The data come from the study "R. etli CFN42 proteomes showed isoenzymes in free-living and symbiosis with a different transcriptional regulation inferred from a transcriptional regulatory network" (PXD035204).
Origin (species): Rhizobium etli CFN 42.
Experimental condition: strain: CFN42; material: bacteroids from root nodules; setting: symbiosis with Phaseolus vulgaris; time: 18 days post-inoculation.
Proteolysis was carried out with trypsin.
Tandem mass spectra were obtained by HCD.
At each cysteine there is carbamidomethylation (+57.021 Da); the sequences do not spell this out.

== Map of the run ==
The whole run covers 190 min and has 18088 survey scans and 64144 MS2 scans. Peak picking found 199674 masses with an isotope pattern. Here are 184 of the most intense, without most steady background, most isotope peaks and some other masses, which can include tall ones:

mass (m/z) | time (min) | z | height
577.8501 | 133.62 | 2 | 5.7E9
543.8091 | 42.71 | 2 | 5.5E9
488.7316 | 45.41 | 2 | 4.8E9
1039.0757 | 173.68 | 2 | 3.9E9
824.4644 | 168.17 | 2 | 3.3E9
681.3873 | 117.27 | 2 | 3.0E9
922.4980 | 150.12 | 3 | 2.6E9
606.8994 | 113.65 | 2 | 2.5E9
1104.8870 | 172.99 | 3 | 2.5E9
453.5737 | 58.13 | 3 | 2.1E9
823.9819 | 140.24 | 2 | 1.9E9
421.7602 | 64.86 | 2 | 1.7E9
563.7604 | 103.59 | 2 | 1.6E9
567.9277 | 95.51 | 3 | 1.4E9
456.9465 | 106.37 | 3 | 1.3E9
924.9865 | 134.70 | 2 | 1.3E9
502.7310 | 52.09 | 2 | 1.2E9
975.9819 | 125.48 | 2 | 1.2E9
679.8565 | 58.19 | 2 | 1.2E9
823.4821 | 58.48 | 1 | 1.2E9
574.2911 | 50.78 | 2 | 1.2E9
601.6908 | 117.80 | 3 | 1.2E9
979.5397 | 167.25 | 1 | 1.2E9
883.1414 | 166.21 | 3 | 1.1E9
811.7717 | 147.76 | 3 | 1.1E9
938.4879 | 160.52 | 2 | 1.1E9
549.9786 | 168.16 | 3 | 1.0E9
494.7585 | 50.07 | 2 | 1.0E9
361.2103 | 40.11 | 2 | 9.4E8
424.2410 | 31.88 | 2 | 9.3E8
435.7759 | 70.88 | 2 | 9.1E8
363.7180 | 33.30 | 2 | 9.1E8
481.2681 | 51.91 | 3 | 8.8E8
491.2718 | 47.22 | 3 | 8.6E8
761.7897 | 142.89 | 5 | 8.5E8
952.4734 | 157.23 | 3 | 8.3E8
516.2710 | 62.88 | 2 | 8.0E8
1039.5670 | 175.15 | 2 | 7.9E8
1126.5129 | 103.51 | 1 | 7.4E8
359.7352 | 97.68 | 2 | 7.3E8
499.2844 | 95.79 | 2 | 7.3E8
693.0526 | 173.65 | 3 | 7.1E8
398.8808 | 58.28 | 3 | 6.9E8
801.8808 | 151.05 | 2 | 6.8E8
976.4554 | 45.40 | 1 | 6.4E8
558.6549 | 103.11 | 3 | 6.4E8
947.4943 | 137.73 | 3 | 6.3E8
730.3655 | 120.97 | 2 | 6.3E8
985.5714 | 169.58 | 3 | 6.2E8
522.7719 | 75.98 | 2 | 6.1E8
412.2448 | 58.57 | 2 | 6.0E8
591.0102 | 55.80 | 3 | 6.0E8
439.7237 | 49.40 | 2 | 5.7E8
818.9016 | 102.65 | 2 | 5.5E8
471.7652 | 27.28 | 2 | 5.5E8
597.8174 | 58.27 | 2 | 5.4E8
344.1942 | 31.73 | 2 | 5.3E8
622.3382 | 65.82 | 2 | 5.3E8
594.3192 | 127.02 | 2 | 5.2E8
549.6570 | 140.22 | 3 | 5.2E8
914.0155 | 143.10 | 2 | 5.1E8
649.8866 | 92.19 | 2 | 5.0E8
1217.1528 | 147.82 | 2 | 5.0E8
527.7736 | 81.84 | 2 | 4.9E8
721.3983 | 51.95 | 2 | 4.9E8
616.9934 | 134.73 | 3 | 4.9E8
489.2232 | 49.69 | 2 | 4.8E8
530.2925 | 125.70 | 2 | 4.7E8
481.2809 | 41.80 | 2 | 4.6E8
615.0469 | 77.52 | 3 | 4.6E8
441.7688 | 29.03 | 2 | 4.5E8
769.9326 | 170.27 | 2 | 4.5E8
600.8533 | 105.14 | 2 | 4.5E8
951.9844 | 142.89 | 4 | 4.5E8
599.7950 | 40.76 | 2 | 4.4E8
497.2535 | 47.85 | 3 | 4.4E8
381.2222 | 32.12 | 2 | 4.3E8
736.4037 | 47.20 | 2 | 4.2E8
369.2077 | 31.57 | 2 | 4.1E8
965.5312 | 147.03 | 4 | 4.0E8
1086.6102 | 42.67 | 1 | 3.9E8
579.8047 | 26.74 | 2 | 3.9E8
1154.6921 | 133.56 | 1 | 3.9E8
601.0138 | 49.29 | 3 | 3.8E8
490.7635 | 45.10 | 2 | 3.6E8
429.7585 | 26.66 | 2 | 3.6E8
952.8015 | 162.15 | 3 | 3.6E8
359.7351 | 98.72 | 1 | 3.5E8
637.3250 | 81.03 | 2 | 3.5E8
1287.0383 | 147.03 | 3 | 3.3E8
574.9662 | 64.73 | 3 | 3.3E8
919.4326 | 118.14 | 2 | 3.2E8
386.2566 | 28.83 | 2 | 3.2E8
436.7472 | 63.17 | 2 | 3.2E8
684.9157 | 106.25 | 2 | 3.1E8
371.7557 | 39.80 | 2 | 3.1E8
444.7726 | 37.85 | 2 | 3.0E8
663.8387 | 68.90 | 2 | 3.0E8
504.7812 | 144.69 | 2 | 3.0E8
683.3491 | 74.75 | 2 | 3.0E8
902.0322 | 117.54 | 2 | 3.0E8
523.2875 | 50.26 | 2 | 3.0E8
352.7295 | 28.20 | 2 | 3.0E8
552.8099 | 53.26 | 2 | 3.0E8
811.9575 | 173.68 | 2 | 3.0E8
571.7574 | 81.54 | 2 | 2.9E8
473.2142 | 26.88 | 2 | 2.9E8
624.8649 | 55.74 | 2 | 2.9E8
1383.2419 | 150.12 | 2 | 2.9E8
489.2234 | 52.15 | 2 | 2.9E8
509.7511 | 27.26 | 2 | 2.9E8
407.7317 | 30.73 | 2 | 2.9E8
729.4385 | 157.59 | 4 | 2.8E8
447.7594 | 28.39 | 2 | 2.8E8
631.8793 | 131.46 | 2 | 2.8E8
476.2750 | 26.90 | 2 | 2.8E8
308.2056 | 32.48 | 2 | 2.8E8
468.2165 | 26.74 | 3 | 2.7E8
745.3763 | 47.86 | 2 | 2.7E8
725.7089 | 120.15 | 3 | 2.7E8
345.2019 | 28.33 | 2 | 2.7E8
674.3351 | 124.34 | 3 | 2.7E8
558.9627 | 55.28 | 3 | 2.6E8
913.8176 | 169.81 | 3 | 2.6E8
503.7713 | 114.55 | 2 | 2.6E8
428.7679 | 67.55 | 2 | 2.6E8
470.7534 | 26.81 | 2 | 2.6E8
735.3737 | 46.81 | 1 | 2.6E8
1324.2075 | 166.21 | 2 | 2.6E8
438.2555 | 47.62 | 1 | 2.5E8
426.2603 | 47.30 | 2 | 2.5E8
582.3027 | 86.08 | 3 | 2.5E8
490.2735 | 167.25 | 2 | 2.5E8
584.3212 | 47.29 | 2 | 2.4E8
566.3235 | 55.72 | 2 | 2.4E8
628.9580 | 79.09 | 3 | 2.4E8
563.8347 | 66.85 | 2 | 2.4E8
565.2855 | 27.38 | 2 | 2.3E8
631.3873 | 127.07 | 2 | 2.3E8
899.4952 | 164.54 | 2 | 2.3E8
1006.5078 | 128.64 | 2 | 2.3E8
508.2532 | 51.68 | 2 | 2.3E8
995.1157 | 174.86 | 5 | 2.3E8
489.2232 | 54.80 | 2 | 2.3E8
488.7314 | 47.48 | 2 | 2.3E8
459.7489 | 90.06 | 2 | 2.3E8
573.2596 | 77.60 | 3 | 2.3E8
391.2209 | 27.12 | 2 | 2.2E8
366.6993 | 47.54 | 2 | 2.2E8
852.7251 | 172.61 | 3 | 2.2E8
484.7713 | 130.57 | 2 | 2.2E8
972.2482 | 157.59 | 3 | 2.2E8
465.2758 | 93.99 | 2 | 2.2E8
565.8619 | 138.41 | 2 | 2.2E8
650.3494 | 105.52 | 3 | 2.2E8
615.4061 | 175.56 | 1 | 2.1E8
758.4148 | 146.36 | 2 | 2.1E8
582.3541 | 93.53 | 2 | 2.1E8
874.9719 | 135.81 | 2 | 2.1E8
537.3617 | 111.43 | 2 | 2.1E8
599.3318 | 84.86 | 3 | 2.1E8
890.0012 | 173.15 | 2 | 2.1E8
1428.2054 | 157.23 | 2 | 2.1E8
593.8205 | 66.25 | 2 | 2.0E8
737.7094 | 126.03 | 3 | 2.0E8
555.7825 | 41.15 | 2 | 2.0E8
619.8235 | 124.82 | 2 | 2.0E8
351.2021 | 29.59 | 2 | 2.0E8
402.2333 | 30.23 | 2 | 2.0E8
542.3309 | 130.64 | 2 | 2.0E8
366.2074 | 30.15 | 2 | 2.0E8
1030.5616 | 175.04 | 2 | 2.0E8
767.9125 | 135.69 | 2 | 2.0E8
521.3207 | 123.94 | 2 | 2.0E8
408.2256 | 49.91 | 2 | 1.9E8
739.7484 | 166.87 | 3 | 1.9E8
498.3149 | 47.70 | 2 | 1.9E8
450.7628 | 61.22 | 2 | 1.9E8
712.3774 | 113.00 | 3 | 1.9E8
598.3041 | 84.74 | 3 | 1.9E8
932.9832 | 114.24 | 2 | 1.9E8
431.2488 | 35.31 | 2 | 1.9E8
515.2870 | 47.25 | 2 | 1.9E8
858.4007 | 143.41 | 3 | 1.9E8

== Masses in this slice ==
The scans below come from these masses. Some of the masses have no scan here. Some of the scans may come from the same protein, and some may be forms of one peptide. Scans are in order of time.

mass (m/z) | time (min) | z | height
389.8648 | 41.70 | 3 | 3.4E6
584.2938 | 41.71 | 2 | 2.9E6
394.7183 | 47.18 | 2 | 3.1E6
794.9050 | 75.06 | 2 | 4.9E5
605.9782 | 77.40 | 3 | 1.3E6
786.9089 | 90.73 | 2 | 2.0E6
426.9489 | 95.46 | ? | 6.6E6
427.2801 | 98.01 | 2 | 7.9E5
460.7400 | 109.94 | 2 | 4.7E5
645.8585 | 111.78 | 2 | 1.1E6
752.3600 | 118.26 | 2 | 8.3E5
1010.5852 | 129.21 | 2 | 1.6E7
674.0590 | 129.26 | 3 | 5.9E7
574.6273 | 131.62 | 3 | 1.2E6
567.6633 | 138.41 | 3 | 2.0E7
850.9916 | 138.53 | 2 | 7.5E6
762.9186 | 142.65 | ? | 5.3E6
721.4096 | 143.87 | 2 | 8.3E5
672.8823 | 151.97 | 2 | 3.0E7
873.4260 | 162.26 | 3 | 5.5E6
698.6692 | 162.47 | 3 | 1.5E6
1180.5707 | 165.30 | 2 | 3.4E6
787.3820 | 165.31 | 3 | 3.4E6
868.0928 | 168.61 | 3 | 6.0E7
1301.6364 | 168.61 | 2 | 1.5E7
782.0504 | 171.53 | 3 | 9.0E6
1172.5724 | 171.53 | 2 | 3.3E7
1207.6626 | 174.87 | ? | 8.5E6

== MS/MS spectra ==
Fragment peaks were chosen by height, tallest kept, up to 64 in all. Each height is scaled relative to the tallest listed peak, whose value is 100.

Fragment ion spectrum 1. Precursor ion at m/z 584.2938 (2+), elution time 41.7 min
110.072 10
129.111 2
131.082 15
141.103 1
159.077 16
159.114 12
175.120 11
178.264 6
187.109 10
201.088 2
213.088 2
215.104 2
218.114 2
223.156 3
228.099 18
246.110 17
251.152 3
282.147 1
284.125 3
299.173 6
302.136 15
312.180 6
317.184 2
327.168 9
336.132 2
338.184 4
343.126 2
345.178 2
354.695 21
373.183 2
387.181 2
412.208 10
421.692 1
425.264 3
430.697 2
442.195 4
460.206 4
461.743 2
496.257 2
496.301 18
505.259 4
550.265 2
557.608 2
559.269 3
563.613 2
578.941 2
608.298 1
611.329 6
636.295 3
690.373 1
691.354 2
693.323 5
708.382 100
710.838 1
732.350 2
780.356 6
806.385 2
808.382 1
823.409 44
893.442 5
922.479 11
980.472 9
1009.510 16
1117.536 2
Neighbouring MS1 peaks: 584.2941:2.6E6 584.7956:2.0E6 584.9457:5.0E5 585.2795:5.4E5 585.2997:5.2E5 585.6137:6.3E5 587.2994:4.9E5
Best candidate: SASVDPDAIHR - secure
Protein: RNA polymerase sigma factor protein (Sigma-24) (rpoE3, Q2K5Q4)
Peaks accounted for:
y1 175.120
y2 312.180
y3 425.264
y4 496.301
y5 611.329
y6 708.382
y6 2+ 354.695
y7 823.409
y7 2+ 412.208
y8 922.479
y8 2+ 461.743
y9 1009.510
y9 2+ 505.259
b2 159.077
b3 246.110
b4 345.178
b5 460.206
y6-H2O 690.373
y6-NH3 691.354
y7-NH3 806.385
y9-H2O 2+ 496.257
b3-H2O 228.099
b4-H2O 327.168
b5-H2O 442.195
a2 131.082
a3 218.114
a4 317.184
int SV-CO 159.114
int SV 187.109
int DP 213.088
int VD 215.104
int PDA 284.125
int SVD 302.136
H immonium 110.072
Further peaks fit a co-eluting peptide: HLM(+15.99)THHSLSPEEYR (3+), giving b2 251.152, y2 338.184, b5 636.295, y5 693.323, y6 780.356, y7 893.442, y8 980.472, y9 1117.536

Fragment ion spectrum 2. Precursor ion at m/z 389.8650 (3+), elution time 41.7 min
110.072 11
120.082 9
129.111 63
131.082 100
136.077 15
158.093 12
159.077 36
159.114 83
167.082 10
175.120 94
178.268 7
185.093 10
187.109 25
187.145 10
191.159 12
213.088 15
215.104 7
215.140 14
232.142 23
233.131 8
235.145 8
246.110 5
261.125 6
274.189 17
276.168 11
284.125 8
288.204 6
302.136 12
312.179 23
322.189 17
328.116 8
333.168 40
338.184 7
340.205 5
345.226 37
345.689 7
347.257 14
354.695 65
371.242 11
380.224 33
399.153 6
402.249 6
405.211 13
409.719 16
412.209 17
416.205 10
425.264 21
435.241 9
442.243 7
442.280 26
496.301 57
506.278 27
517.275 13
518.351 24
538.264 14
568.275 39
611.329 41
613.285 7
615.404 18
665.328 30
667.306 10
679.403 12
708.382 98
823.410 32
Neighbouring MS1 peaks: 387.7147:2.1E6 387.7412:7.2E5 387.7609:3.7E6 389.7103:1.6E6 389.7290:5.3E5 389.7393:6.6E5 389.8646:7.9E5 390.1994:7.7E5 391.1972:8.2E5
The same neutral mass as scan 1, in a different charge state and at about the same time. Recurring here: that scan's y2, y3, y4, y5, y6, y6 2+, y7 and y7 2+.
Best candidate: SASVDPDAIHR - secure
Protein: RNA polymerase sigma factor protein (Sigma-24) (rpoE3, Q2K5Q4)
Peaks accounted for:
y1 175.120
y2 312.179
y3 425.264
y4 496.301
y5 611.329
y6 708.382
y6 2+ 354.695
y7 823.410
y7 2+ 412.209
b2 159.077
b3 246.110
y1-NH3 158.093
y6-H2O 2+ 345.689
a2 131.082
int SV-CO 159.114
int DP-CO 185.093
int SV 187.109
int DP 213.088
int VD 215.104
int PDA 284.125
int SVD 302.136
int AIH 322.189
int DPD 328.116
int DPDA 399.153
H immonium 110.072

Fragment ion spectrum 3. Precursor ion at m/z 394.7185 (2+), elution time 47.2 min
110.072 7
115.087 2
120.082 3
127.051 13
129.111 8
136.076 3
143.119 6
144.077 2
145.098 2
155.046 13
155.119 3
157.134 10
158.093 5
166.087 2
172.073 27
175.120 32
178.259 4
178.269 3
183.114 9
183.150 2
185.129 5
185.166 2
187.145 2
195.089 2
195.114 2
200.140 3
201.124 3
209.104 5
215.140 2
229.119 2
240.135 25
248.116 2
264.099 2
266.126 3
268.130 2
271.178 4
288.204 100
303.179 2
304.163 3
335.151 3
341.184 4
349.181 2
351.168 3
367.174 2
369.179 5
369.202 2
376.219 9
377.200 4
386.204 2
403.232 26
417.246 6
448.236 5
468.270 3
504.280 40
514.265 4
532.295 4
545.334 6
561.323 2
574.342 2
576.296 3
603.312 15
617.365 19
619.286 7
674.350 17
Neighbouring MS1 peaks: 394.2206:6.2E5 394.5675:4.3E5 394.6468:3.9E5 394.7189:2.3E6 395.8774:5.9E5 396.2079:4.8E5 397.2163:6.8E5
Best candidate: GNITDIR - secure
Protein: RNA polymerase sigma factor protein (Sigma-24) (rpoE3, Q2K5Q4)
Peaks accounted for:
y1 175.120
y2 288.204
y3 403.232
y4 504.280
y5 617.365
b2 172.073
b4 386.204
y1-NH3 158.093
y2-NH3 271.178
b2-NH3 155.046
b3-NH3 268.130
b4-NH3 369.179
a2 144.077
int IT-CO 187.145
int DI-CO 201.124
int IT 215.140
int DI 229.119

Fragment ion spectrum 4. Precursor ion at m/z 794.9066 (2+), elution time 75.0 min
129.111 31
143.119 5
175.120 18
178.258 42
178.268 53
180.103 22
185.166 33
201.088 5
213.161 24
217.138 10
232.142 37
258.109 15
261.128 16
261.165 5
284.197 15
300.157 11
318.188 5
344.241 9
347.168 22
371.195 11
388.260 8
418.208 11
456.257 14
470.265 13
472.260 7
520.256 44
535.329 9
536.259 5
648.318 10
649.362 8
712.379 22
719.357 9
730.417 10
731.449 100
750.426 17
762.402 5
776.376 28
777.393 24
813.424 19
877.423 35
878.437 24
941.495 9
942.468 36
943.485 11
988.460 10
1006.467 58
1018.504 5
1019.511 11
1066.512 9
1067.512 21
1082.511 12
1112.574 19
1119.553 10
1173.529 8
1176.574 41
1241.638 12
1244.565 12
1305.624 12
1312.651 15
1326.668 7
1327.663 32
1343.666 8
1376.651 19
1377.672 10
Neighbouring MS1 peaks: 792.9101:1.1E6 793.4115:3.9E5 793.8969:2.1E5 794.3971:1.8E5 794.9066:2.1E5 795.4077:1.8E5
Best candidate: LVAEGIETGAQPTM(+15.99)R - secure
Protein: Probable aromatic amino acid degradation protein, fumarylacetoacetate hydrolase family (RHE_CH01747, Q2K9E4)
Peaks accounted for:
y1 175.120
y4 520.256
y5 648.318
y6 719.357
y7 776.376
y8 877.423
y9 1006.467
y10 1119.553
y11 1176.574
y12 1305.624
y13 1376.651
b2 213.161
b3 284.197
b5 470.265
b10 941.495
y4-CH4SO 456.257
y7-CH4SO 712.379
y8-CH4SO 813.424
y9-CH4SO 942.468
y9-H2O 988.460
y11-CH4SO 1112.574
y13-CH4SO 1312.651
a2 185.166
int AEG 258.109
int VAE 300.157
int AEGI 371.195

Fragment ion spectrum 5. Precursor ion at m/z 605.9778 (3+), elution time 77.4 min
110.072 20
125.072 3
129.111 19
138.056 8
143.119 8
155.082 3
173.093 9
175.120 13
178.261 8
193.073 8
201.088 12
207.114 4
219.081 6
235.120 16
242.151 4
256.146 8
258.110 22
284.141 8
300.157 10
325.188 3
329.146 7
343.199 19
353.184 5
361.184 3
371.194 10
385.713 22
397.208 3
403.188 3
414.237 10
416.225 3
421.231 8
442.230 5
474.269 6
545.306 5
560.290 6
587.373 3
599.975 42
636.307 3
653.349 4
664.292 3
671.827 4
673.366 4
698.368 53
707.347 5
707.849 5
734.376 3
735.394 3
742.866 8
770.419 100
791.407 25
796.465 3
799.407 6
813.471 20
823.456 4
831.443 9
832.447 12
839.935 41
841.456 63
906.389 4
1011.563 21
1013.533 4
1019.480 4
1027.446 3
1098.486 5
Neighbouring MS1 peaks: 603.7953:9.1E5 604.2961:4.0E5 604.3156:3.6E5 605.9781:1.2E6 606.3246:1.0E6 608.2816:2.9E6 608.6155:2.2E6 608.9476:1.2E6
Best candidate: HPWPERPEEALPTTR - probable
Protein: Helicase protein (helO, Q2KE46)
Peaks accounted for:
y1 175.120
y4 474.269
y9 1013.533
y12 2+ 698.368
y13 2+ 791.407
y14 2+ 839.935
y14 3+ 560.290
b2 235.120
b11 2+ 671.827
b3-H2O 403.188
p-H2O 3+ 599.975
int EA-CO 173.093
int EA 201.088
int PW-CO 256.146
int PW 284.141
int PTT 300.157
H immonium 110.072

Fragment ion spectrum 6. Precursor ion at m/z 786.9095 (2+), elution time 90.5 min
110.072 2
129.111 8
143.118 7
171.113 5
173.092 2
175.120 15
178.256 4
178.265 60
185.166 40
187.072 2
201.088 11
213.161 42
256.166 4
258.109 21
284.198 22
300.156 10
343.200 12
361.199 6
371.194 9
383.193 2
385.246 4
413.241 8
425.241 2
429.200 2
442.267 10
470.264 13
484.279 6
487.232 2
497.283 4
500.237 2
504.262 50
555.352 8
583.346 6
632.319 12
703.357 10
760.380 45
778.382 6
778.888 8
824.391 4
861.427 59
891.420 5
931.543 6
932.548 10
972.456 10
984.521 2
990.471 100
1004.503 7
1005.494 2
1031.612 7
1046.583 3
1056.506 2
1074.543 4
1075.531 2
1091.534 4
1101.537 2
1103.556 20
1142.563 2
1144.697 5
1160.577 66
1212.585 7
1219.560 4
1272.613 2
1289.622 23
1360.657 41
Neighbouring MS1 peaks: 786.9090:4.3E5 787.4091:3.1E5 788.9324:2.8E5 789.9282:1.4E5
Compared with scan 4, this peptide measures about 15.99 Da lighter. Shared peaks include scan 4's b2, b3, b5 and y1. Moved by the same mass: that scan's y4 to 504.262, y5 to 632.319, y6 to 703.357, y7 to 760.380, y8 to 861.427.
Best candidate: LVAEGIETGAQPTMR - secure
Protein: Probable aromatic amino acid degradation protein, fumarylacetoacetate hydrolase family (RHE_CH01747, Q2K9E4)
Peaks accounted for:
y1 175.120
y4 504.262
y5 632.319
y6 703.357
y7 760.380
y8 861.427
y9 990.471
y10 1103.556
y11 1160.577
y12 1289.622
y13 1360.657
b2 213.161
b3 284.198
b4 413.241
b5 470.264
b6 583.346
y4-NH3 487.232
y9-H2O 972.456
y11-H2O 1142.563
a2 185.166
a4 385.246
a5 442.267
a6 555.352
int VA-CO 143.118
int VA 171.113
int AE-CO 173.092
int EG 187.072
int AE 201.088
int AEG 258.109
int VAE 300.156
int AEGI 371.194
int EGIE 429.200

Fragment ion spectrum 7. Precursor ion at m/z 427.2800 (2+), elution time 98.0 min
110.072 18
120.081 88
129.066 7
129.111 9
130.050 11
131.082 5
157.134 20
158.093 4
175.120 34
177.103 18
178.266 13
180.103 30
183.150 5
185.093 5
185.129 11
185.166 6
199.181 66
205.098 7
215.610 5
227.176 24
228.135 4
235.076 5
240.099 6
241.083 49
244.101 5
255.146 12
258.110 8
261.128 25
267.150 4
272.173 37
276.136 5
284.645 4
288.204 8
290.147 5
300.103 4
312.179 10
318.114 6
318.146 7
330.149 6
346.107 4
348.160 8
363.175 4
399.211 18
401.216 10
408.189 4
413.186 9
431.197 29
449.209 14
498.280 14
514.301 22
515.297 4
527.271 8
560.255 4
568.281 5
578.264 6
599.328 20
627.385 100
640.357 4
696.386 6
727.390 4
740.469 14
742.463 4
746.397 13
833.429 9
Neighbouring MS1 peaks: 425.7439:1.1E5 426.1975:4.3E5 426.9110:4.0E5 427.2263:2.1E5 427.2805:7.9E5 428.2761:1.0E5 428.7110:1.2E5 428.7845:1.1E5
Best candidate: IILLEPR - secure
Protein: Helicase protein (helO, Q2KE46)
Peaks accounted for:
y1 175.120
y2 272.173
y3 401.216
y4 514.301
y5 627.385
y6 740.469
b2 227.176
y1-NH3 158.093
y2-NH3 255.146
a2 199.181
Further peaks fit a co-eluting peptide: LAGFGSFTVSHR (3+), giving b2 185.129, y2 312.179, y3 399.211, y4 498.280, y5 599.328, y6 746.397, y7 833.429

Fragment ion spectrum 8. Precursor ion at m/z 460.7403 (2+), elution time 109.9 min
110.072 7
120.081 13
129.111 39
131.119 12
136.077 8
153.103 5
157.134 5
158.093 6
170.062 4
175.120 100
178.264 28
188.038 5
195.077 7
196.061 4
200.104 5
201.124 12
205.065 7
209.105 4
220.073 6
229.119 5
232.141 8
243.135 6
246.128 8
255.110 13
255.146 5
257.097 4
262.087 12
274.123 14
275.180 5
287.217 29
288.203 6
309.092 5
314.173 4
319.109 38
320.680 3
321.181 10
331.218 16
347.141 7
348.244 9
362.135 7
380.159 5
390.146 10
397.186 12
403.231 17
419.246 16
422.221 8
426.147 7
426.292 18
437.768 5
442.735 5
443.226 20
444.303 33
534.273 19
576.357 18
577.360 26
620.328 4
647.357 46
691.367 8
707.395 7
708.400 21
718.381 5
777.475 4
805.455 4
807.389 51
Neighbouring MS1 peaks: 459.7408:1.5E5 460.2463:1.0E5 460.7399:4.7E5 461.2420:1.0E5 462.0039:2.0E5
Best candidate: ICLDMLR - secure
Protein: Probable RNA polymerase sigma factor protein, ECF subfamily (RHE_PE00294, Q2K0T5)
Peaks accounted for:
y1 175.120
y2 288.203
y3 419.246
y4 534.273
y5 647.357
y6 807.389
b2 274.123
y1-NH3 158.093
a2 246.128

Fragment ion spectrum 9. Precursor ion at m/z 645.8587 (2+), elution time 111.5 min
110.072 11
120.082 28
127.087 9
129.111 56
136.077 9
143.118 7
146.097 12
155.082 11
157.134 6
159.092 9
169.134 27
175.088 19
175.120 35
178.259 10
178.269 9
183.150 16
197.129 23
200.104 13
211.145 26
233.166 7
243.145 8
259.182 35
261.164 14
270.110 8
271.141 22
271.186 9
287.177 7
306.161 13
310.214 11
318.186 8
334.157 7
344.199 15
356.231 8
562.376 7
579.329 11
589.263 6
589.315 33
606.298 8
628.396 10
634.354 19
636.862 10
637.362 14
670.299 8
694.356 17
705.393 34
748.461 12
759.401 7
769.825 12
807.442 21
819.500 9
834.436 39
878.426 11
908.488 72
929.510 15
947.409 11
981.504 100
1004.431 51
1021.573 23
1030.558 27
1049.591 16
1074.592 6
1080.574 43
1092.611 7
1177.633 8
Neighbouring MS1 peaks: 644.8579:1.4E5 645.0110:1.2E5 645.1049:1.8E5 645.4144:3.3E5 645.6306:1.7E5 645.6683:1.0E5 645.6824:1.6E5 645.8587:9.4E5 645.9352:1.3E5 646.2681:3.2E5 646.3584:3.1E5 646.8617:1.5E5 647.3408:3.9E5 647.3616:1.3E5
Best candidate: LPVFEASTGITR - secure
Protein: Helicase protein (helO, Q2KE46)
Peaks accounted for:
y1 175.120
y6 634.354
y7 705.393
y8 834.436
y9 981.504
y10 1080.574
y11 1177.633
y11 2+ 589.315
b2 211.145
b3 310.214
y7-H2O 2+ 344.199
a2 183.150
F immonium 120.082

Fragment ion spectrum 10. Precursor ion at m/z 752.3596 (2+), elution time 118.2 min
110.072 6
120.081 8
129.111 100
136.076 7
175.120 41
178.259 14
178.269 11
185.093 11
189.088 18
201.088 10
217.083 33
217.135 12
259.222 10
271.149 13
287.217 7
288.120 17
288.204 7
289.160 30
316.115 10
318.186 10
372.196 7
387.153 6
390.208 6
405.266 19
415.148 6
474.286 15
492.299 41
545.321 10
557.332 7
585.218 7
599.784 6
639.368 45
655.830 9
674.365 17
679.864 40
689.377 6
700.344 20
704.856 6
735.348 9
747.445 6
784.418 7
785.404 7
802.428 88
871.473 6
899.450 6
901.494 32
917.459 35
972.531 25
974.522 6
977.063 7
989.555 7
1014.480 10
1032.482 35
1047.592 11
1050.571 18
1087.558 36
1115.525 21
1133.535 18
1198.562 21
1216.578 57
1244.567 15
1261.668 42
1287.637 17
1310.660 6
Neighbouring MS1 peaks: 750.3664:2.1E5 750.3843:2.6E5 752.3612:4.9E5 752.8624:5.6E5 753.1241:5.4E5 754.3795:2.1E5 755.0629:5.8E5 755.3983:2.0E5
Best candidate: SEAEDAVQEAWLR - secure
Protein: Probable RNA polymerase sigma factor protein, ECF subfamily (RHE_PE00294, Q2K0T5)
Peaks accounted for:
y1 175.120
y2 288.204
y3 474.286
y4 545.321
y5 674.365
y6 802.428
y7 901.494
y8 972.531
y9 1087.558
y11 1287.637
b2 217.083
b3 288.120
y6-H2O 784.418
y6-NH3 785.404
b6-H2O 585.218
a2 189.088
int AED 316.115
int AEDA 387.153

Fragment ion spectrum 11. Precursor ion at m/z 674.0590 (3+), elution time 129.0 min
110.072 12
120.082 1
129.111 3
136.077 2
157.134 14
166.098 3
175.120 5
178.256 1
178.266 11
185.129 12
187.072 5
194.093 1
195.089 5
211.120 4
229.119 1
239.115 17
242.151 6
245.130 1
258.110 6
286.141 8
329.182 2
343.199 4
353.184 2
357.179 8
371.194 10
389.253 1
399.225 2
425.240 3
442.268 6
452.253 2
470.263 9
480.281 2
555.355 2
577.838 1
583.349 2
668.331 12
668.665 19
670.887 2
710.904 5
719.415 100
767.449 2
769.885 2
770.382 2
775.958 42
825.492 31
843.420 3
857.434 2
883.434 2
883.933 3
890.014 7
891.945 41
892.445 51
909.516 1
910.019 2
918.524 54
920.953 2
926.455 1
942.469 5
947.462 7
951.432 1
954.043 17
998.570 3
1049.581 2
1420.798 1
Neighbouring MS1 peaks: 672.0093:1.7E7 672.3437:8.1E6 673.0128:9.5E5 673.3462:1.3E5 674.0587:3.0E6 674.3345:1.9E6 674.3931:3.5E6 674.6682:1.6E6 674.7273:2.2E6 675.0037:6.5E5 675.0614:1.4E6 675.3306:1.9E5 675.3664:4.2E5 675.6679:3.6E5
Best candidate: LAGEVIPSVRPNIGVEITR - secure
Protein: Probable aldehyde dehydrogenase protein (RHE_CH03161, Q2K5F9)
Peaks accounted for:
y1 175.120
y3 389.253
y9 998.570
y10 2+ 577.838
y12 2+ 670.887
y13 2+ 719.415
y14 2+ 775.958
y15 2+ 825.492
y16 2+ 890.014
y17 2+ 918.524
y18 2+ 954.043
b2 185.129
b3 242.151
b4 371.194
b5 470.263
b6 583.349
y6-NH3 2+ 329.182
y13-NH3 1420.798
y13-NH3 2+ 710.904
y14-NH3 2+ 767.449
y17-H2O 2+ 909.516
y17-NH3 2+ 910.019
b4-H2O 353.184
b5-H2O 452.253
a2 157.134
a4 343.199
a5 442.268
a6 555.355
int GE 187.072
int EV 229.119
int AGE 258.110
int GEV 286.141
int AGEV 357.179
int GEVI 399.225

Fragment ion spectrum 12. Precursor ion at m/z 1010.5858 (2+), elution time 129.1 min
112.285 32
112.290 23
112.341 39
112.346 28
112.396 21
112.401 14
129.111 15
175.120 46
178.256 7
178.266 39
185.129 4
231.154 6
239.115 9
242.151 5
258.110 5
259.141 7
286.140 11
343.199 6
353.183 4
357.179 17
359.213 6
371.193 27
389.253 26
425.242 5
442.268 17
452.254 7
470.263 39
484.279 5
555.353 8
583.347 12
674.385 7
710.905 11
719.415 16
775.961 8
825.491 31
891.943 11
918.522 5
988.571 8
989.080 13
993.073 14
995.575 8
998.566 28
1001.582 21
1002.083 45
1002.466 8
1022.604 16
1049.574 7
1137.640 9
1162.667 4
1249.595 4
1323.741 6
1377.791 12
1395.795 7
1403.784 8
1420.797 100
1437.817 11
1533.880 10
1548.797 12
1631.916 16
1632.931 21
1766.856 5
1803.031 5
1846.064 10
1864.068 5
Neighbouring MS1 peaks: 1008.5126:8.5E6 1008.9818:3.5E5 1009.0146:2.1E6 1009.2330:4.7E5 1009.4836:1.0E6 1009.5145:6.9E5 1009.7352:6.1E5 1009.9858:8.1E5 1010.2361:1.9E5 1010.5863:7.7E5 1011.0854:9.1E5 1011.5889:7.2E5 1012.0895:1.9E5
The same neutral mass as scan 11, in a different charge state and at about the same time. The peaks in common include scan 11's b6, y1, y3, y9, y13 2+, y14 2+, y15 2+ and y17 2+.
Best candidate: LAGEVIPSVRPNIGVEITR - secure
Protein: Probable aldehyde dehydrogenase protein (RHE_CH03161, Q2K5F9)
Peaks accounted for:
y1 175.120
y3 389.253
y6 674.385
y9 998.566
y13 1437.817
y13 2+ 719.415
y14 2+ 775.961
y15 2+ 825.491
y17 2+ 918.522
b2 185.129
b3 242.151
b4 371.193
b5 470.263
b6 583.347
b10 1022.604
b16 1631.916
b18 1846.064
y2-NH3 259.141
y10-NH3 1137.640
y12-NH3 1323.741
y13-NH3 1420.797
y13-NH3 2+ 710.905
y14-NH3 1533.880
b4-H2O 353.183
b5-H2O 452.254
a4 343.199
a5 442.268
a6 555.353
p-H2O 2+ 1001.582
int AGE 258.110
int GEV 286.140
int AGEV 357.179
p-H2O 2+ isotope 1002.083
b16 isotope 1632.931

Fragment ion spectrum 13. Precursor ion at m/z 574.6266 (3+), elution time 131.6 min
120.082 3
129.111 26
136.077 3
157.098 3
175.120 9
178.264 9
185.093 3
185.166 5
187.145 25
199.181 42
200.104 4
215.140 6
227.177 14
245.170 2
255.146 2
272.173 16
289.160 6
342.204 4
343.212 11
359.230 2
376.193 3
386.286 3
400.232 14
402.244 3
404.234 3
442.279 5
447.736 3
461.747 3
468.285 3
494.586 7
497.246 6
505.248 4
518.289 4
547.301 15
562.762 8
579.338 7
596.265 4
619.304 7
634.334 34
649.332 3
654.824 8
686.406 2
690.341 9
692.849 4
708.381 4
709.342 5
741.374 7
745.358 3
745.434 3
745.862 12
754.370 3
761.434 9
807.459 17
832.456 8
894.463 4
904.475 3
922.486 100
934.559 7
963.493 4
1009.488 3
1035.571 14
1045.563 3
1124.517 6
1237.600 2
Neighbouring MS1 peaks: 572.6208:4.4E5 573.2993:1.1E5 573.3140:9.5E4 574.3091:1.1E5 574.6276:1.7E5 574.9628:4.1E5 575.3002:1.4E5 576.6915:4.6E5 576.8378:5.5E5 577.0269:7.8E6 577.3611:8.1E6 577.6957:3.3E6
Best candidate: TLQAALDDWEHVAPR - secure
Protein: Probable aromatic amino acid degradation protein, fumarylacetoacetate hydrolase family (RHE_CH01747, Q2K9E4)
Peaks accounted for:
y1 175.120
y2 272.173
y3 343.212
y4 442.279
y5 579.338
y6 708.381
y7 894.463
y7 2+ 447.736
y8 1009.488
y8 2+ 505.248
y9 1124.517
y9 2+ 562.762
y10 1237.600
y10 2+ 619.304
y11 2+ 654.824
y13 2+ 754.370
b2 215.140
b12 2+ 690.341
y2-NH3 255.146
y13-NH3 2+ 745.862
a2 187.145

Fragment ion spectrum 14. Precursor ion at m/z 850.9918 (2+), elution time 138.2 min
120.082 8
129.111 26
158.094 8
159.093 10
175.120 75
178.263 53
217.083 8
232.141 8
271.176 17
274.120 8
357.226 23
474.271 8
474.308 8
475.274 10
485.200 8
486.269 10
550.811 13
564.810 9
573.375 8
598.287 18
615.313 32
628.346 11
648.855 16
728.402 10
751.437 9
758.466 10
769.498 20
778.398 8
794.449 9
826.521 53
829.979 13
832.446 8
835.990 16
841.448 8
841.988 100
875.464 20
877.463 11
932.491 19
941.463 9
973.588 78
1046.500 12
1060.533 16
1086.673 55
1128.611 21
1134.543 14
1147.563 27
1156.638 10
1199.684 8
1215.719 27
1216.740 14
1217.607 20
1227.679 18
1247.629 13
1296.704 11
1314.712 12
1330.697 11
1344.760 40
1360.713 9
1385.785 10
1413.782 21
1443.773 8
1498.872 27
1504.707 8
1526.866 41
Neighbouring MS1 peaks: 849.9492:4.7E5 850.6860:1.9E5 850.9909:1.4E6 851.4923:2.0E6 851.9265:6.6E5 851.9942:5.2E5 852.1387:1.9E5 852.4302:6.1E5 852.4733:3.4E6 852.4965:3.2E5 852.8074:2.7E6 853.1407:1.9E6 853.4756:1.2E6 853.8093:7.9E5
Best candidate: ISREEIFGPVVSVIR - secure
Protein: Probable aldehyde dehydrogenase protein (RHE_CH03161, Q2K5F9)
Peaks accounted for:
y1 175.120
y4 474.308
y5 573.375
y7 769.498
y8 826.521
y9 973.588
y10 1086.673
y11 1215.719
y12 1344.760
y14 2+ 794.449
b3 357.226
b4 486.269
b5 615.313
b6 728.402
b7 875.464
b8 932.491
b10 1128.611
b10 2+ 564.810
b11 1227.679
b12 1314.712
b13 1413.782
b14 1526.866
y1-NH3 158.094
y2-NH3 271.176
b5-NH3 598.287
b12-H2O 1296.704
b12-H2O 2+ 648.855
a11 1199.684
a13 1385.785
a14 1498.872
p-H2O 2+ 841.988
F immonium 120.082

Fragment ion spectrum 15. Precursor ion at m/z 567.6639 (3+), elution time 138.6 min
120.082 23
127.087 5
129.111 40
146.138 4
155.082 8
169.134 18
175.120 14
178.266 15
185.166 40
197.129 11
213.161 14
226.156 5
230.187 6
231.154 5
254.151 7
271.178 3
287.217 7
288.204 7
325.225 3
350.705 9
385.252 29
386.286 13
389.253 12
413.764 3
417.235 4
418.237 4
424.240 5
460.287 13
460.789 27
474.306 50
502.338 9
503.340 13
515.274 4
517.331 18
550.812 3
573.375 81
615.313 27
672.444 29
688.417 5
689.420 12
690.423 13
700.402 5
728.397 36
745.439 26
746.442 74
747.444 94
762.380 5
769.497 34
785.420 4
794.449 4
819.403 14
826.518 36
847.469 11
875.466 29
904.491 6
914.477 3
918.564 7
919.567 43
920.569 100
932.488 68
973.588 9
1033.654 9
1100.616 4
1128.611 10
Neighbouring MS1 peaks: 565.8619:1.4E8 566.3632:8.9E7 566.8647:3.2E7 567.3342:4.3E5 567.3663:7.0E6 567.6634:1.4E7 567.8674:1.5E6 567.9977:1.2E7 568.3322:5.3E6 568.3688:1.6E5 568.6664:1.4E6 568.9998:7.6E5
Same neutral mass as scan 14, at another charge and at about the same time. Recurring here: scan 14's b10, y1, y4, y5, y7, y8, y9 and y14 2+.
Best candidate: ISREEIFGPVVSVIR - secure
Protein: Probable aldehyde dehydrogenase protein (RHE_CH03161, Q2K5F9)
Peaks accounted for:
y1 175.120
y2 288.204
y4 474.306
y5 573.375
y6 672.444
y7 769.497
y7 2+ 385.252
y8 826.518
y8 2+ 413.764
y9 973.588
y14 2+ 794.449
b5 615.313
b6 728.397
b7 875.466
b8 932.488
b9 2+ 515.274
b10 1128.611
y2-NH3 271.178
b8-H2O 914.477
a6 700.402
a7 847.469
a8 904.491
a10 1100.616
int GPV 254.151
F immonium 120.082

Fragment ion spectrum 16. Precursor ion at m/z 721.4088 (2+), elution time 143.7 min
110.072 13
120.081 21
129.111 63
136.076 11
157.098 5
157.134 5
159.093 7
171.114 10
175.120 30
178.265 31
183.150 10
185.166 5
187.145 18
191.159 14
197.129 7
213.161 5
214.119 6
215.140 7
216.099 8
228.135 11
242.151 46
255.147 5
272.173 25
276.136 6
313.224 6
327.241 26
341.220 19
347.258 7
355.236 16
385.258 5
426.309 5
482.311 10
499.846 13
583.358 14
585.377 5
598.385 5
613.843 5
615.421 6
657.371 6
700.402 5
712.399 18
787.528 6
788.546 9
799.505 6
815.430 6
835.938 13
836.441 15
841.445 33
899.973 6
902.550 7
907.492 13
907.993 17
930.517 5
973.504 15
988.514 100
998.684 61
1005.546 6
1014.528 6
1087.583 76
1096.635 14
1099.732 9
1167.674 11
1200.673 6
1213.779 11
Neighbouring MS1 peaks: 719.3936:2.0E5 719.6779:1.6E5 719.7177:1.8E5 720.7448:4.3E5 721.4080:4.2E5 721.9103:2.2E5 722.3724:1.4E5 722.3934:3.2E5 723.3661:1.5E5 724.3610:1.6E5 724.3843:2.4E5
Best candidate: LGAIVFEETPLPR - secure
Protein: Helicase protein (helO, Q2KE46)
Peaks accounted for:
y1 175.120
y2 272.173
y3 385.258
y4 482.311
y5 583.358
y6 712.399
y7 841.445
y8 988.514
y9 1087.583
y10 1200.673
b2 171.114
b3 242.151
b4 355.236
y2-NH3 255.147
a4 327.241
int IV-CO 185.166
int IV 213.161
int GAIV 341.220
F immonium 120.081

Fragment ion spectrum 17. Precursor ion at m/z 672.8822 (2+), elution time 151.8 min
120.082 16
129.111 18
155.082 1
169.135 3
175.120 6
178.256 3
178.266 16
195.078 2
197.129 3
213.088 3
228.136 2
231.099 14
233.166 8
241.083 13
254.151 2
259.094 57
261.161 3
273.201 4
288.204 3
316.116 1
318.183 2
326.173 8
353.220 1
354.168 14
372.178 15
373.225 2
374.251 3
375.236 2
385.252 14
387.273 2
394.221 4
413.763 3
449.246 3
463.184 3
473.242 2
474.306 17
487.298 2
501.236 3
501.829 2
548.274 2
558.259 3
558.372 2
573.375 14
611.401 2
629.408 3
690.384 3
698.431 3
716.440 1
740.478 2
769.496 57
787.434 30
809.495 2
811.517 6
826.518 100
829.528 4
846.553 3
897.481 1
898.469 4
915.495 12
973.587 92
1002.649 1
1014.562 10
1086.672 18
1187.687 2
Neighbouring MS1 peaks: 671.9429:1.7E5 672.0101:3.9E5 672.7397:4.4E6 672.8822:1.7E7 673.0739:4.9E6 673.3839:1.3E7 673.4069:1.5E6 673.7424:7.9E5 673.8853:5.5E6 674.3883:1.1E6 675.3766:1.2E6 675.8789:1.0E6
Against scan 14, this peptide measures about 356.22 Da lighter. Recurring here: that scan's y1, y4, y5, y7, y8, y9 and y10. Moved by the same mass: scan 14's b5 to 259.094 (b2 here), b6 to 372.178 (b3 here).
Best candidate: EEIFGPVVSVIR - secure
Protein: Probable aldehyde dehydrogenase protein (RHE_CH03161, Q2K5F9)
Peaks accounted for:
y1 175.120
y2 288.204
y3 387.273
y4 474.306
y5 573.375
y7 769.496
y7 2+ 385.252
y8 826.518
y8 2+ 413.763
y9 973.587
y9 2+ 487.298
y10 1086.672
b2 259.094
b3 372.178
y8-NH3 809.495
b2-H2O 241.083
b3-H2O 354.168
b4-H2O 501.236
b5-H2O 558.259
a2 231.099
int GP 155.082
int PV-CO 169.135
int PV 197.129
int IF-CO 233.166
int GPV 254.151
int IF 261.161
int IFG 318.183
int GPVV 353.220
F immonium 120.082

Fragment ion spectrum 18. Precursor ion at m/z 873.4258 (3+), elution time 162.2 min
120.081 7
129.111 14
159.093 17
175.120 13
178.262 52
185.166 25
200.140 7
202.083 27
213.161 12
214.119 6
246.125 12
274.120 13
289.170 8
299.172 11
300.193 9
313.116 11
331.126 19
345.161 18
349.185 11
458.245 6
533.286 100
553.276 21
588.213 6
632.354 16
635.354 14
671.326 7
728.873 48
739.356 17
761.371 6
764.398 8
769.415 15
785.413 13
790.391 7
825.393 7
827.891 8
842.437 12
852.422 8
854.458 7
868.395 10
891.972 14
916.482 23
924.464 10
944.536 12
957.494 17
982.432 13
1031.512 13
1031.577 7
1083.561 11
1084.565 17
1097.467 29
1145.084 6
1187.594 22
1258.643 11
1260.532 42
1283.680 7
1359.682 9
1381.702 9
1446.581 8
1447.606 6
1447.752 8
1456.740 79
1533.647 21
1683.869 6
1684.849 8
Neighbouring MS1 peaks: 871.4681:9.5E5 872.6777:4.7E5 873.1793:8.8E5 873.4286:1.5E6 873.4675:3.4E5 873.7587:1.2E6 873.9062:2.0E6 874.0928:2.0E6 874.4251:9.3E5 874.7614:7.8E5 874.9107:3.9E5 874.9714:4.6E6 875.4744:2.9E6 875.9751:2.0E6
Best candidate: NSEAGM(+15.99)VMVNLPTAGVDFHVPFGGR - secure
Protein: Probable aldehyde dehydrogenase protein (RHE_CH03161, Q2K5F9)
Peaks accounted for:
y1 175.120
y5 533.286
y6 632.354
y7 769.415
y8 916.482
y9 1031.512
y11 1187.594
y12 1258.643
y13 1359.682
y14 1456.740
y14 2+ 728.873
y15 2+ 785.413
y16 1683.869
y16 2+ 842.437
y17 2+ 891.972
y18 2+ 957.494
b2 202.083
b3 331.126
b3-H2O 313.116
b6-H2O 588.213
int VN 214.119
int MVN 345.161
int MVNL 458.245
F immonium 120.081

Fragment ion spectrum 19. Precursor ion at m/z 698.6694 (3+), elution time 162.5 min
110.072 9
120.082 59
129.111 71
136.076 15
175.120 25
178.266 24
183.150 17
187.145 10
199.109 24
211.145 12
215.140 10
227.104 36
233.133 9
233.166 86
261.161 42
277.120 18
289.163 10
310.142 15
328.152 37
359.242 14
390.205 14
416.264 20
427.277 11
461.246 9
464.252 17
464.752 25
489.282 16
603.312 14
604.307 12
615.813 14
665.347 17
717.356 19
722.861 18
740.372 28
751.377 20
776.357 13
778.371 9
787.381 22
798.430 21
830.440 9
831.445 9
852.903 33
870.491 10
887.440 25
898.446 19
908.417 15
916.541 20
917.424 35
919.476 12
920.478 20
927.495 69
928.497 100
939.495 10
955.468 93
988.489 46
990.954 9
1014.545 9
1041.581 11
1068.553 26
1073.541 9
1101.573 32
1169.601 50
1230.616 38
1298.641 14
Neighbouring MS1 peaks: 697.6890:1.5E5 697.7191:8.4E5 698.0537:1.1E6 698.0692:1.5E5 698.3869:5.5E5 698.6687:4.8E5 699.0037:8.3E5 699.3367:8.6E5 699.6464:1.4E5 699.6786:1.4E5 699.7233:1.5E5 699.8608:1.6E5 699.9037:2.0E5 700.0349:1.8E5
Best candidate: LFEMEDVELTFHEDALR - secure
Protein: ATP-dependent Clp protease ATP-binding subunit ClpX (clpX, Q2K9U6)
Peaks accounted for:
y1 175.120
y3 359.242
y5 603.312
y6 740.372
y7 887.440
y8 988.489
y9 1101.573
y10 1230.616
y10 2+ 615.813
y11 2+ 665.347
y12 2+ 722.861
y13 2+ 787.381
y14 2+ 852.903
y15 2+ 917.424
y16 2+ 990.954
b2 261.161
b3 390.205
y13-H2O 2+ 778.371
y15-H2O 2+ 908.417
a2 233.166
H immonium 110.072
F immonium 120.082

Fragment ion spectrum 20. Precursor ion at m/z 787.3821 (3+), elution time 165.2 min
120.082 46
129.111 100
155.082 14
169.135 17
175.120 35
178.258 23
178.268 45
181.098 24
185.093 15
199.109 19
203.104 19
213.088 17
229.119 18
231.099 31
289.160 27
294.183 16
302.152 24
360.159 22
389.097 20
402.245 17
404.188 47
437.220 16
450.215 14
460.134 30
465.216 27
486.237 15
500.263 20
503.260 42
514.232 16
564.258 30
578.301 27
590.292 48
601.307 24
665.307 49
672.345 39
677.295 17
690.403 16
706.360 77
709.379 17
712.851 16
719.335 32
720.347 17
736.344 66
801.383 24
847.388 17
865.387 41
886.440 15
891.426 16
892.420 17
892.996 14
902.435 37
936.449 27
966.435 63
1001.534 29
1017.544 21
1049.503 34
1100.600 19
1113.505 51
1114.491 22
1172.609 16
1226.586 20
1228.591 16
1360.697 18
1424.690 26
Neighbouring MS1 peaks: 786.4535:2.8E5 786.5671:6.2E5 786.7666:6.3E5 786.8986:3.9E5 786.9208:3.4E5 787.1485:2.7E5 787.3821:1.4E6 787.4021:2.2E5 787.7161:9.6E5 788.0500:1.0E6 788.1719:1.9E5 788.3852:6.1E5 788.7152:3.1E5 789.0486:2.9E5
Best candidate: ETPGFYLQPTLFTEATNQM(+15.99)R - secure
Protein: Probable aldehyde dehydrogenase protein (RHE_CH03161, Q2K5F9)
Peaks accounted for:
y1 175.120
y3 450.215
y4 564.258
y5 665.307
y6 736.344
y7 865.387
y8 966.435
y9 1113.505
y10 1226.586
y12 1424.690
y12 2+ 712.851
b2 231.099
b8 936.449
y4-CH4SO 500.263
y5-CH4SO 601.307
y6-CH4SO 672.345
y6-NH3 2+ 360.159
y7-CH4SO 801.383
y8-CH4SO 902.435
y9-CH4SO 1049.503
y12-CH4SO 1360.697
b2-H2O 213.088
b5-H2O 514.232
b6-H2O 677.295
a2 203.104
int PGF 302.152
int PGFY 465.216
int PGFYL 578.301
int PGFYLQ 706.360
F immonium 120.082

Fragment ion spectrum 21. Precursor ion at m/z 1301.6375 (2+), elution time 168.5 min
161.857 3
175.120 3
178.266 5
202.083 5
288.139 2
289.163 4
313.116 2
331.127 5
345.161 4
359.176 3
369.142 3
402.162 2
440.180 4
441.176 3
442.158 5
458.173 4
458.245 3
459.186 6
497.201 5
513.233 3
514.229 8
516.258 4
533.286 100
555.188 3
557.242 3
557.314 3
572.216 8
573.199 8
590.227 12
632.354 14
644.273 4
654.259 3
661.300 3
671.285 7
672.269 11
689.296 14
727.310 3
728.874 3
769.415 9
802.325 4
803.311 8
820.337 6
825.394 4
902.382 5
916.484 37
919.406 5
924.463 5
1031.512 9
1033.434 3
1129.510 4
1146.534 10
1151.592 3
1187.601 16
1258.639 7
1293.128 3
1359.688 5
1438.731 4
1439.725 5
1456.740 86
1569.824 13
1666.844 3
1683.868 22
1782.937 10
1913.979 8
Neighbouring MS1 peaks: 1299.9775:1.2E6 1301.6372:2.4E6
Relative to scan 18, the neutral mass is about 16.00 Da lighter. Shared peaks include that scan's y8, y9, y11, y12, y13, y14, y14 2+ and y16.
Best candidate: NSEAGMVMVNLPTAGVDFHVPFGGR - secure
Protein: Probable aldehyde dehydrogenase protein (RHE_CH03161, Q2K5F9)
Peaks accounted for:
y1 175.120
y3 289.163
y5 533.286
y6 632.354
y7 769.415
y8 916.484
y9 1031.512
y11 1187.601
y12 1258.639
y13 1359.688
y14 1456.740
y14 2+ 728.874
y15 1569.824
y16 1683.868
y17 1782.937
y18 1913.979
b2 202.083
b3 331.127
b4 402.162
b5 459.186
b6 590.227
b7 689.296
b8 820.337
b9 919.406
b11 1146.534
y5-NH3 516.258
y14-H2O 1438.731
y14-NH3 1439.725
y16-NH3 1666.844
b3-H2O 313.116
b5-H2O 441.176
b5-NH3 442.158
b6-H2O 572.216
b6-NH3 573.199
b7-H2O 671.285
b7-NH3 672.269
b8-H2O 802.325
b8-NH3 803.311
b9-NH3 902.382
b11-NH3 1129.510
a7 661.300
p-NH3 2+ 1293.128
int GMV 288.139
int MVN 345.161
int AGMV 359.176
int MVNL 458.245

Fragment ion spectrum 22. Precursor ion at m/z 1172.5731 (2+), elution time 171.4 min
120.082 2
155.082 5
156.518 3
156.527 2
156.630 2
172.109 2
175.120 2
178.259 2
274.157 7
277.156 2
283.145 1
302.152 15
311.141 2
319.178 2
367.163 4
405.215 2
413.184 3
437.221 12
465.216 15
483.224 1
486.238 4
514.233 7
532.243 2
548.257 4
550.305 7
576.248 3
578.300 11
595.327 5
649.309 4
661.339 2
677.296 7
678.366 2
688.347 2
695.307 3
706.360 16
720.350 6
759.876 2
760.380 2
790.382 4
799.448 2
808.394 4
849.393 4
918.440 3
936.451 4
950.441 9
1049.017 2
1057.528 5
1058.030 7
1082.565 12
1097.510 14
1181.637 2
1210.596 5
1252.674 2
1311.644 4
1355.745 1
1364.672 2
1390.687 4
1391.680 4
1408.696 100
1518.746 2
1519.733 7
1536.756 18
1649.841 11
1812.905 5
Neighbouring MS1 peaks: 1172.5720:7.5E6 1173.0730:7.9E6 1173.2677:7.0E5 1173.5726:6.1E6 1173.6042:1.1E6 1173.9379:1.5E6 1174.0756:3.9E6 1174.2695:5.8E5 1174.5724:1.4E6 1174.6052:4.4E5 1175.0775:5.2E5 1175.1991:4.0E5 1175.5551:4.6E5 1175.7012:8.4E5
Compared with scan 20, this peptide measures about 15.99 Da lighter. The peaks in common include that scan's b8 and y1. Moved by the same mass: scan 20's y5 to 649.309, y6 to 720.350, y7 to 849.393, y8 to 950.441, y9 to 1097.510.
Best candidate: ETPGFYLQPTLFTEATNQMR - secure
Protein: Probable aldehyde dehydrogenase protein (RHE_CH03161, Q2K5F9)
Peaks accounted for:
y1 175.120
y5 649.309
y6 720.350
y7 849.393
y8 950.441
y9 1097.510
y10 1210.596
y11 1311.644
y12 1408.696
y13 1536.756
y14 1649.841
y15 1812.905
y18 2+ 1057.528
b5 532.243
b6 695.307
b7 808.394
b8 936.451
y12-H2O 1390.687
y12-NH3 1391.680
y13-H2O 1518.746
y13-NH3 1519.733
y13-H2O 2+ 759.876
y18-NH3 2+ 1049.017
b4-H2O 367.163
b5-H2O 514.233
b6-H2O 677.296
b7-H2O 790.382
b8-H2O 918.440
int PG 155.082
int YL 277.156
int FY-CO 283.145
int PGF 302.152
int FY 311.141
int YLQ 405.215
int PGFY 465.216
int PGFYL 578.300
int PGFYLQ 706.360
F immonium 120.082
y13-H2O 2+ isotope 760.380
y18 2+ isotope 1058.030

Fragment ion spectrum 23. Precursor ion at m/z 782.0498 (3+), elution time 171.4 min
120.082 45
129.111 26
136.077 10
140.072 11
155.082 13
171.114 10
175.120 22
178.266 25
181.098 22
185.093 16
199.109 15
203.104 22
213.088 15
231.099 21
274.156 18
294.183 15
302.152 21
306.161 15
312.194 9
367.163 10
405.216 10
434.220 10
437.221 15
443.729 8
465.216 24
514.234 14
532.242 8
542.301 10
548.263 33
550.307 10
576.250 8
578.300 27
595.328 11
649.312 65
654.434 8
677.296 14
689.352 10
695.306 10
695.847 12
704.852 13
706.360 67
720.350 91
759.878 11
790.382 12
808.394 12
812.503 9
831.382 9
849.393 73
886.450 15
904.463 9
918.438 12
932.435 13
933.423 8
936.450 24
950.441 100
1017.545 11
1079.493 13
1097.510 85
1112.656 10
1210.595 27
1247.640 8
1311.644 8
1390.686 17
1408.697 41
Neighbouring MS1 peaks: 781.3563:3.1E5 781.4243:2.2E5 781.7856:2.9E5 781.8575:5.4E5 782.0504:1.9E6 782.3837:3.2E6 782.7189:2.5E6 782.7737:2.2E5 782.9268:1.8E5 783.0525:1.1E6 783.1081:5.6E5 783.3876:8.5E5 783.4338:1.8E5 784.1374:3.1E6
Same neutral mass as scan 22, at another charge and at about the same time. Shared peaks include that scan's y5, y6, y7, y8, y9, y10, y11 and y12.
Best candidate: ETPGFYLQPTLFTEATNQMR - secure
Protein: Probable aldehyde dehydrogenase protein (RHE_CH03161, Q2K5F9)
Peaks accounted for:
y1 175.120
y2 306.161
y3 434.220
y4 548.263
y5 649.312
y6 720.350
y7 849.393
y8 950.441
y9 1097.510
y10 1210.595
y11 1311.644
y12 1408.697
y12 2+ 704.852
b2 231.099
b5 532.242
b6 695.306
b7 808.394
b8 936.450
b11 1247.640
y7-H2O 831.382
y8-H2O 932.435
y8-NH3 933.423
y9-H2O 1079.493
y12-H2O 1390.686
y12-H2O 2+ 695.847
y13-H2O 2+ 759.878
b2-H2O 213.088
b4-H2O 367.163
b5-H2O 514.234
b6-H2O 677.296
b7-H2O 790.382
b8-H2O 918.438
a2 203.104
int PG 155.082
int TP-CO 171.114
int TP-H2O 181.098
int TP 199.109
int PTL-H2O 294.183
int PGF 302.152
int PTL 312.194
int YLQ 405.216
int PGFY 465.216
int PGFYL 578.300
int PTLFTE 689.352
int PGFYLQ 706.360
F immonium 120.082
Y immonium 136.077

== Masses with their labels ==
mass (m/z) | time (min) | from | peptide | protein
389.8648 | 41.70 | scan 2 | SASVDPDAIHR | rpoE3
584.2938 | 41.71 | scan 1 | SASVDPDAIHR | rpoE3
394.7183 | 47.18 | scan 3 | GNITDIR | rpoE3
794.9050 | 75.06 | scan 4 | LVAEGIETGAQPTM(+15.99)R | Probable aromatic amino acid degradation protein, fumarylacetoacetate hydrolase family (Q2K9E4)
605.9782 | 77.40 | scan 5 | HPWPERPEEALPTTR | helO
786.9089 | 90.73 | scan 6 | LVAEGIETGAQPTMR | Probable aromatic amino acid degradation protein, fumarylacetoacetate hydrolase family (Q2K9E4)
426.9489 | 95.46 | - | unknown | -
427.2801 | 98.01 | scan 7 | IILLEPR | helO
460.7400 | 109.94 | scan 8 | ICLDMLR | Probable RNA polymerase sigma factor protein, ECF subfamily (Q2K0T5)
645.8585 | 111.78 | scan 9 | LPVFEASTGITR | helO
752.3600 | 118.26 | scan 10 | SEAEDAVQEAWLR | Probable RNA polymerase sigma factor protein, ECF subfamily (Q2K0T5)
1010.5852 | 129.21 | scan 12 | LAGEVIPSVRPNIGVEITR | Probable aldehyde dehydrogenase protein (Q2K5F9)
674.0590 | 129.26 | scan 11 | LAGEVIPSVRPNIGVEITR | Probable aldehyde dehydrogenase protein (Q2K5F9)
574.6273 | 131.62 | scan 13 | TLQAALDDWEHVAPR | Probable aromatic amino acid degradation protein, fumarylacetoacetate hydrolase family (Q2K9E4)
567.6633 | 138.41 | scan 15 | ISREEIFGPVVSVIR | Probable aldehyde dehydrogenase protein (Q2K5F9)
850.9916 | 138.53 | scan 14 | ISREEIFGPVVSVIR | Probable aldehyde dehydrogenase protein (Q2K5F9)
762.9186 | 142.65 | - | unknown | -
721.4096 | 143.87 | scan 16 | LGAIVFEETPLPR | helO
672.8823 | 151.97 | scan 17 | EEIFGPVVSVIR | Probable aldehyde dehydrogenase protein (Q2K5F9)
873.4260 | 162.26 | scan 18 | NSEAGM(+15.99)VMVNLPTAGVDFHVPFGGR | Probable aldehyde dehydrogenase protein (Q2K5F9)
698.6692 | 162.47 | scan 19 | LFEMEDVELTFHEDALR | clpX
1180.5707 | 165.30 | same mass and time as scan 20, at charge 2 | ETPGFYLQPTLFTEATNQM(+15.99)R | Probable aldehyde dehydrogenase protein (Q2K5F9)
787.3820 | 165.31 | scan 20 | ETPGFYLQPTLFTEATNQM(+15.99)R | Probable aldehyde dehydrogenase protein (Q2K5F9)
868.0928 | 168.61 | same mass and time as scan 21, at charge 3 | NSEAGMVMVNLPTAGVDFHVPFGGR | Probable aldehyde dehydrogenase protein (Q2K5F9)
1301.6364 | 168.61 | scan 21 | NSEAGMVMVNLPTAGVDFHVPFGGR | Probable aldehyde dehydrogenase protein (Q2K5F9)
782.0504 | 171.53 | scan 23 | ETPGFYLQPTLFTEATNQMR | Probable aldehyde dehydrogenase protein (Q2K5F9)
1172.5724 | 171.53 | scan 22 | ETPGFYLQPTLFTEATNQMR | Probable aldehyde dehydrogenase protein (Q2K5F9)
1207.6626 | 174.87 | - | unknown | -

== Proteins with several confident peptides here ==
- Scans 1, 2 and 3: 2 peptides of RNA polymerase sigma factor protein (Sigma-24) (rpoE3, Q2K5Q4). These scans cover residues 86-92 and 99-109 of its 169 residues.
- Scans 4, 6 and 13: 2 peptides of Probable aromatic amino acid degradation protein, fumarylacetoacetate hydrolase family (RHE_CH01747, Q2K9E4). These scans cover residues 34-48 and 51-65 of its 341 residues.
- Scans 5, 7, 9 and 16: 4 peptides of Helicase protein (helO, Q2KE46). These scans cover residues 58-64, 302-313, 603-615 and 801-815 of its 821 residues.
- Scans 8 and 10: 2 peptides of Probable RNA polymerase sigma factor protein, ECF subfamily (RHE_PE00294, Q2K0T5). These scans cover residues 30-42 and 65-71 of its 289 residues.
- Scans 11, 12, 14, 15, 17, 18, 20, 21, 22 and 23: 5 peptides of Probable aldehyde dehydrogenase protein (RHE_CH03161, Q2K5F9). These scans cover residues 117-135, 355-389 and 425-449 of its 477 residues.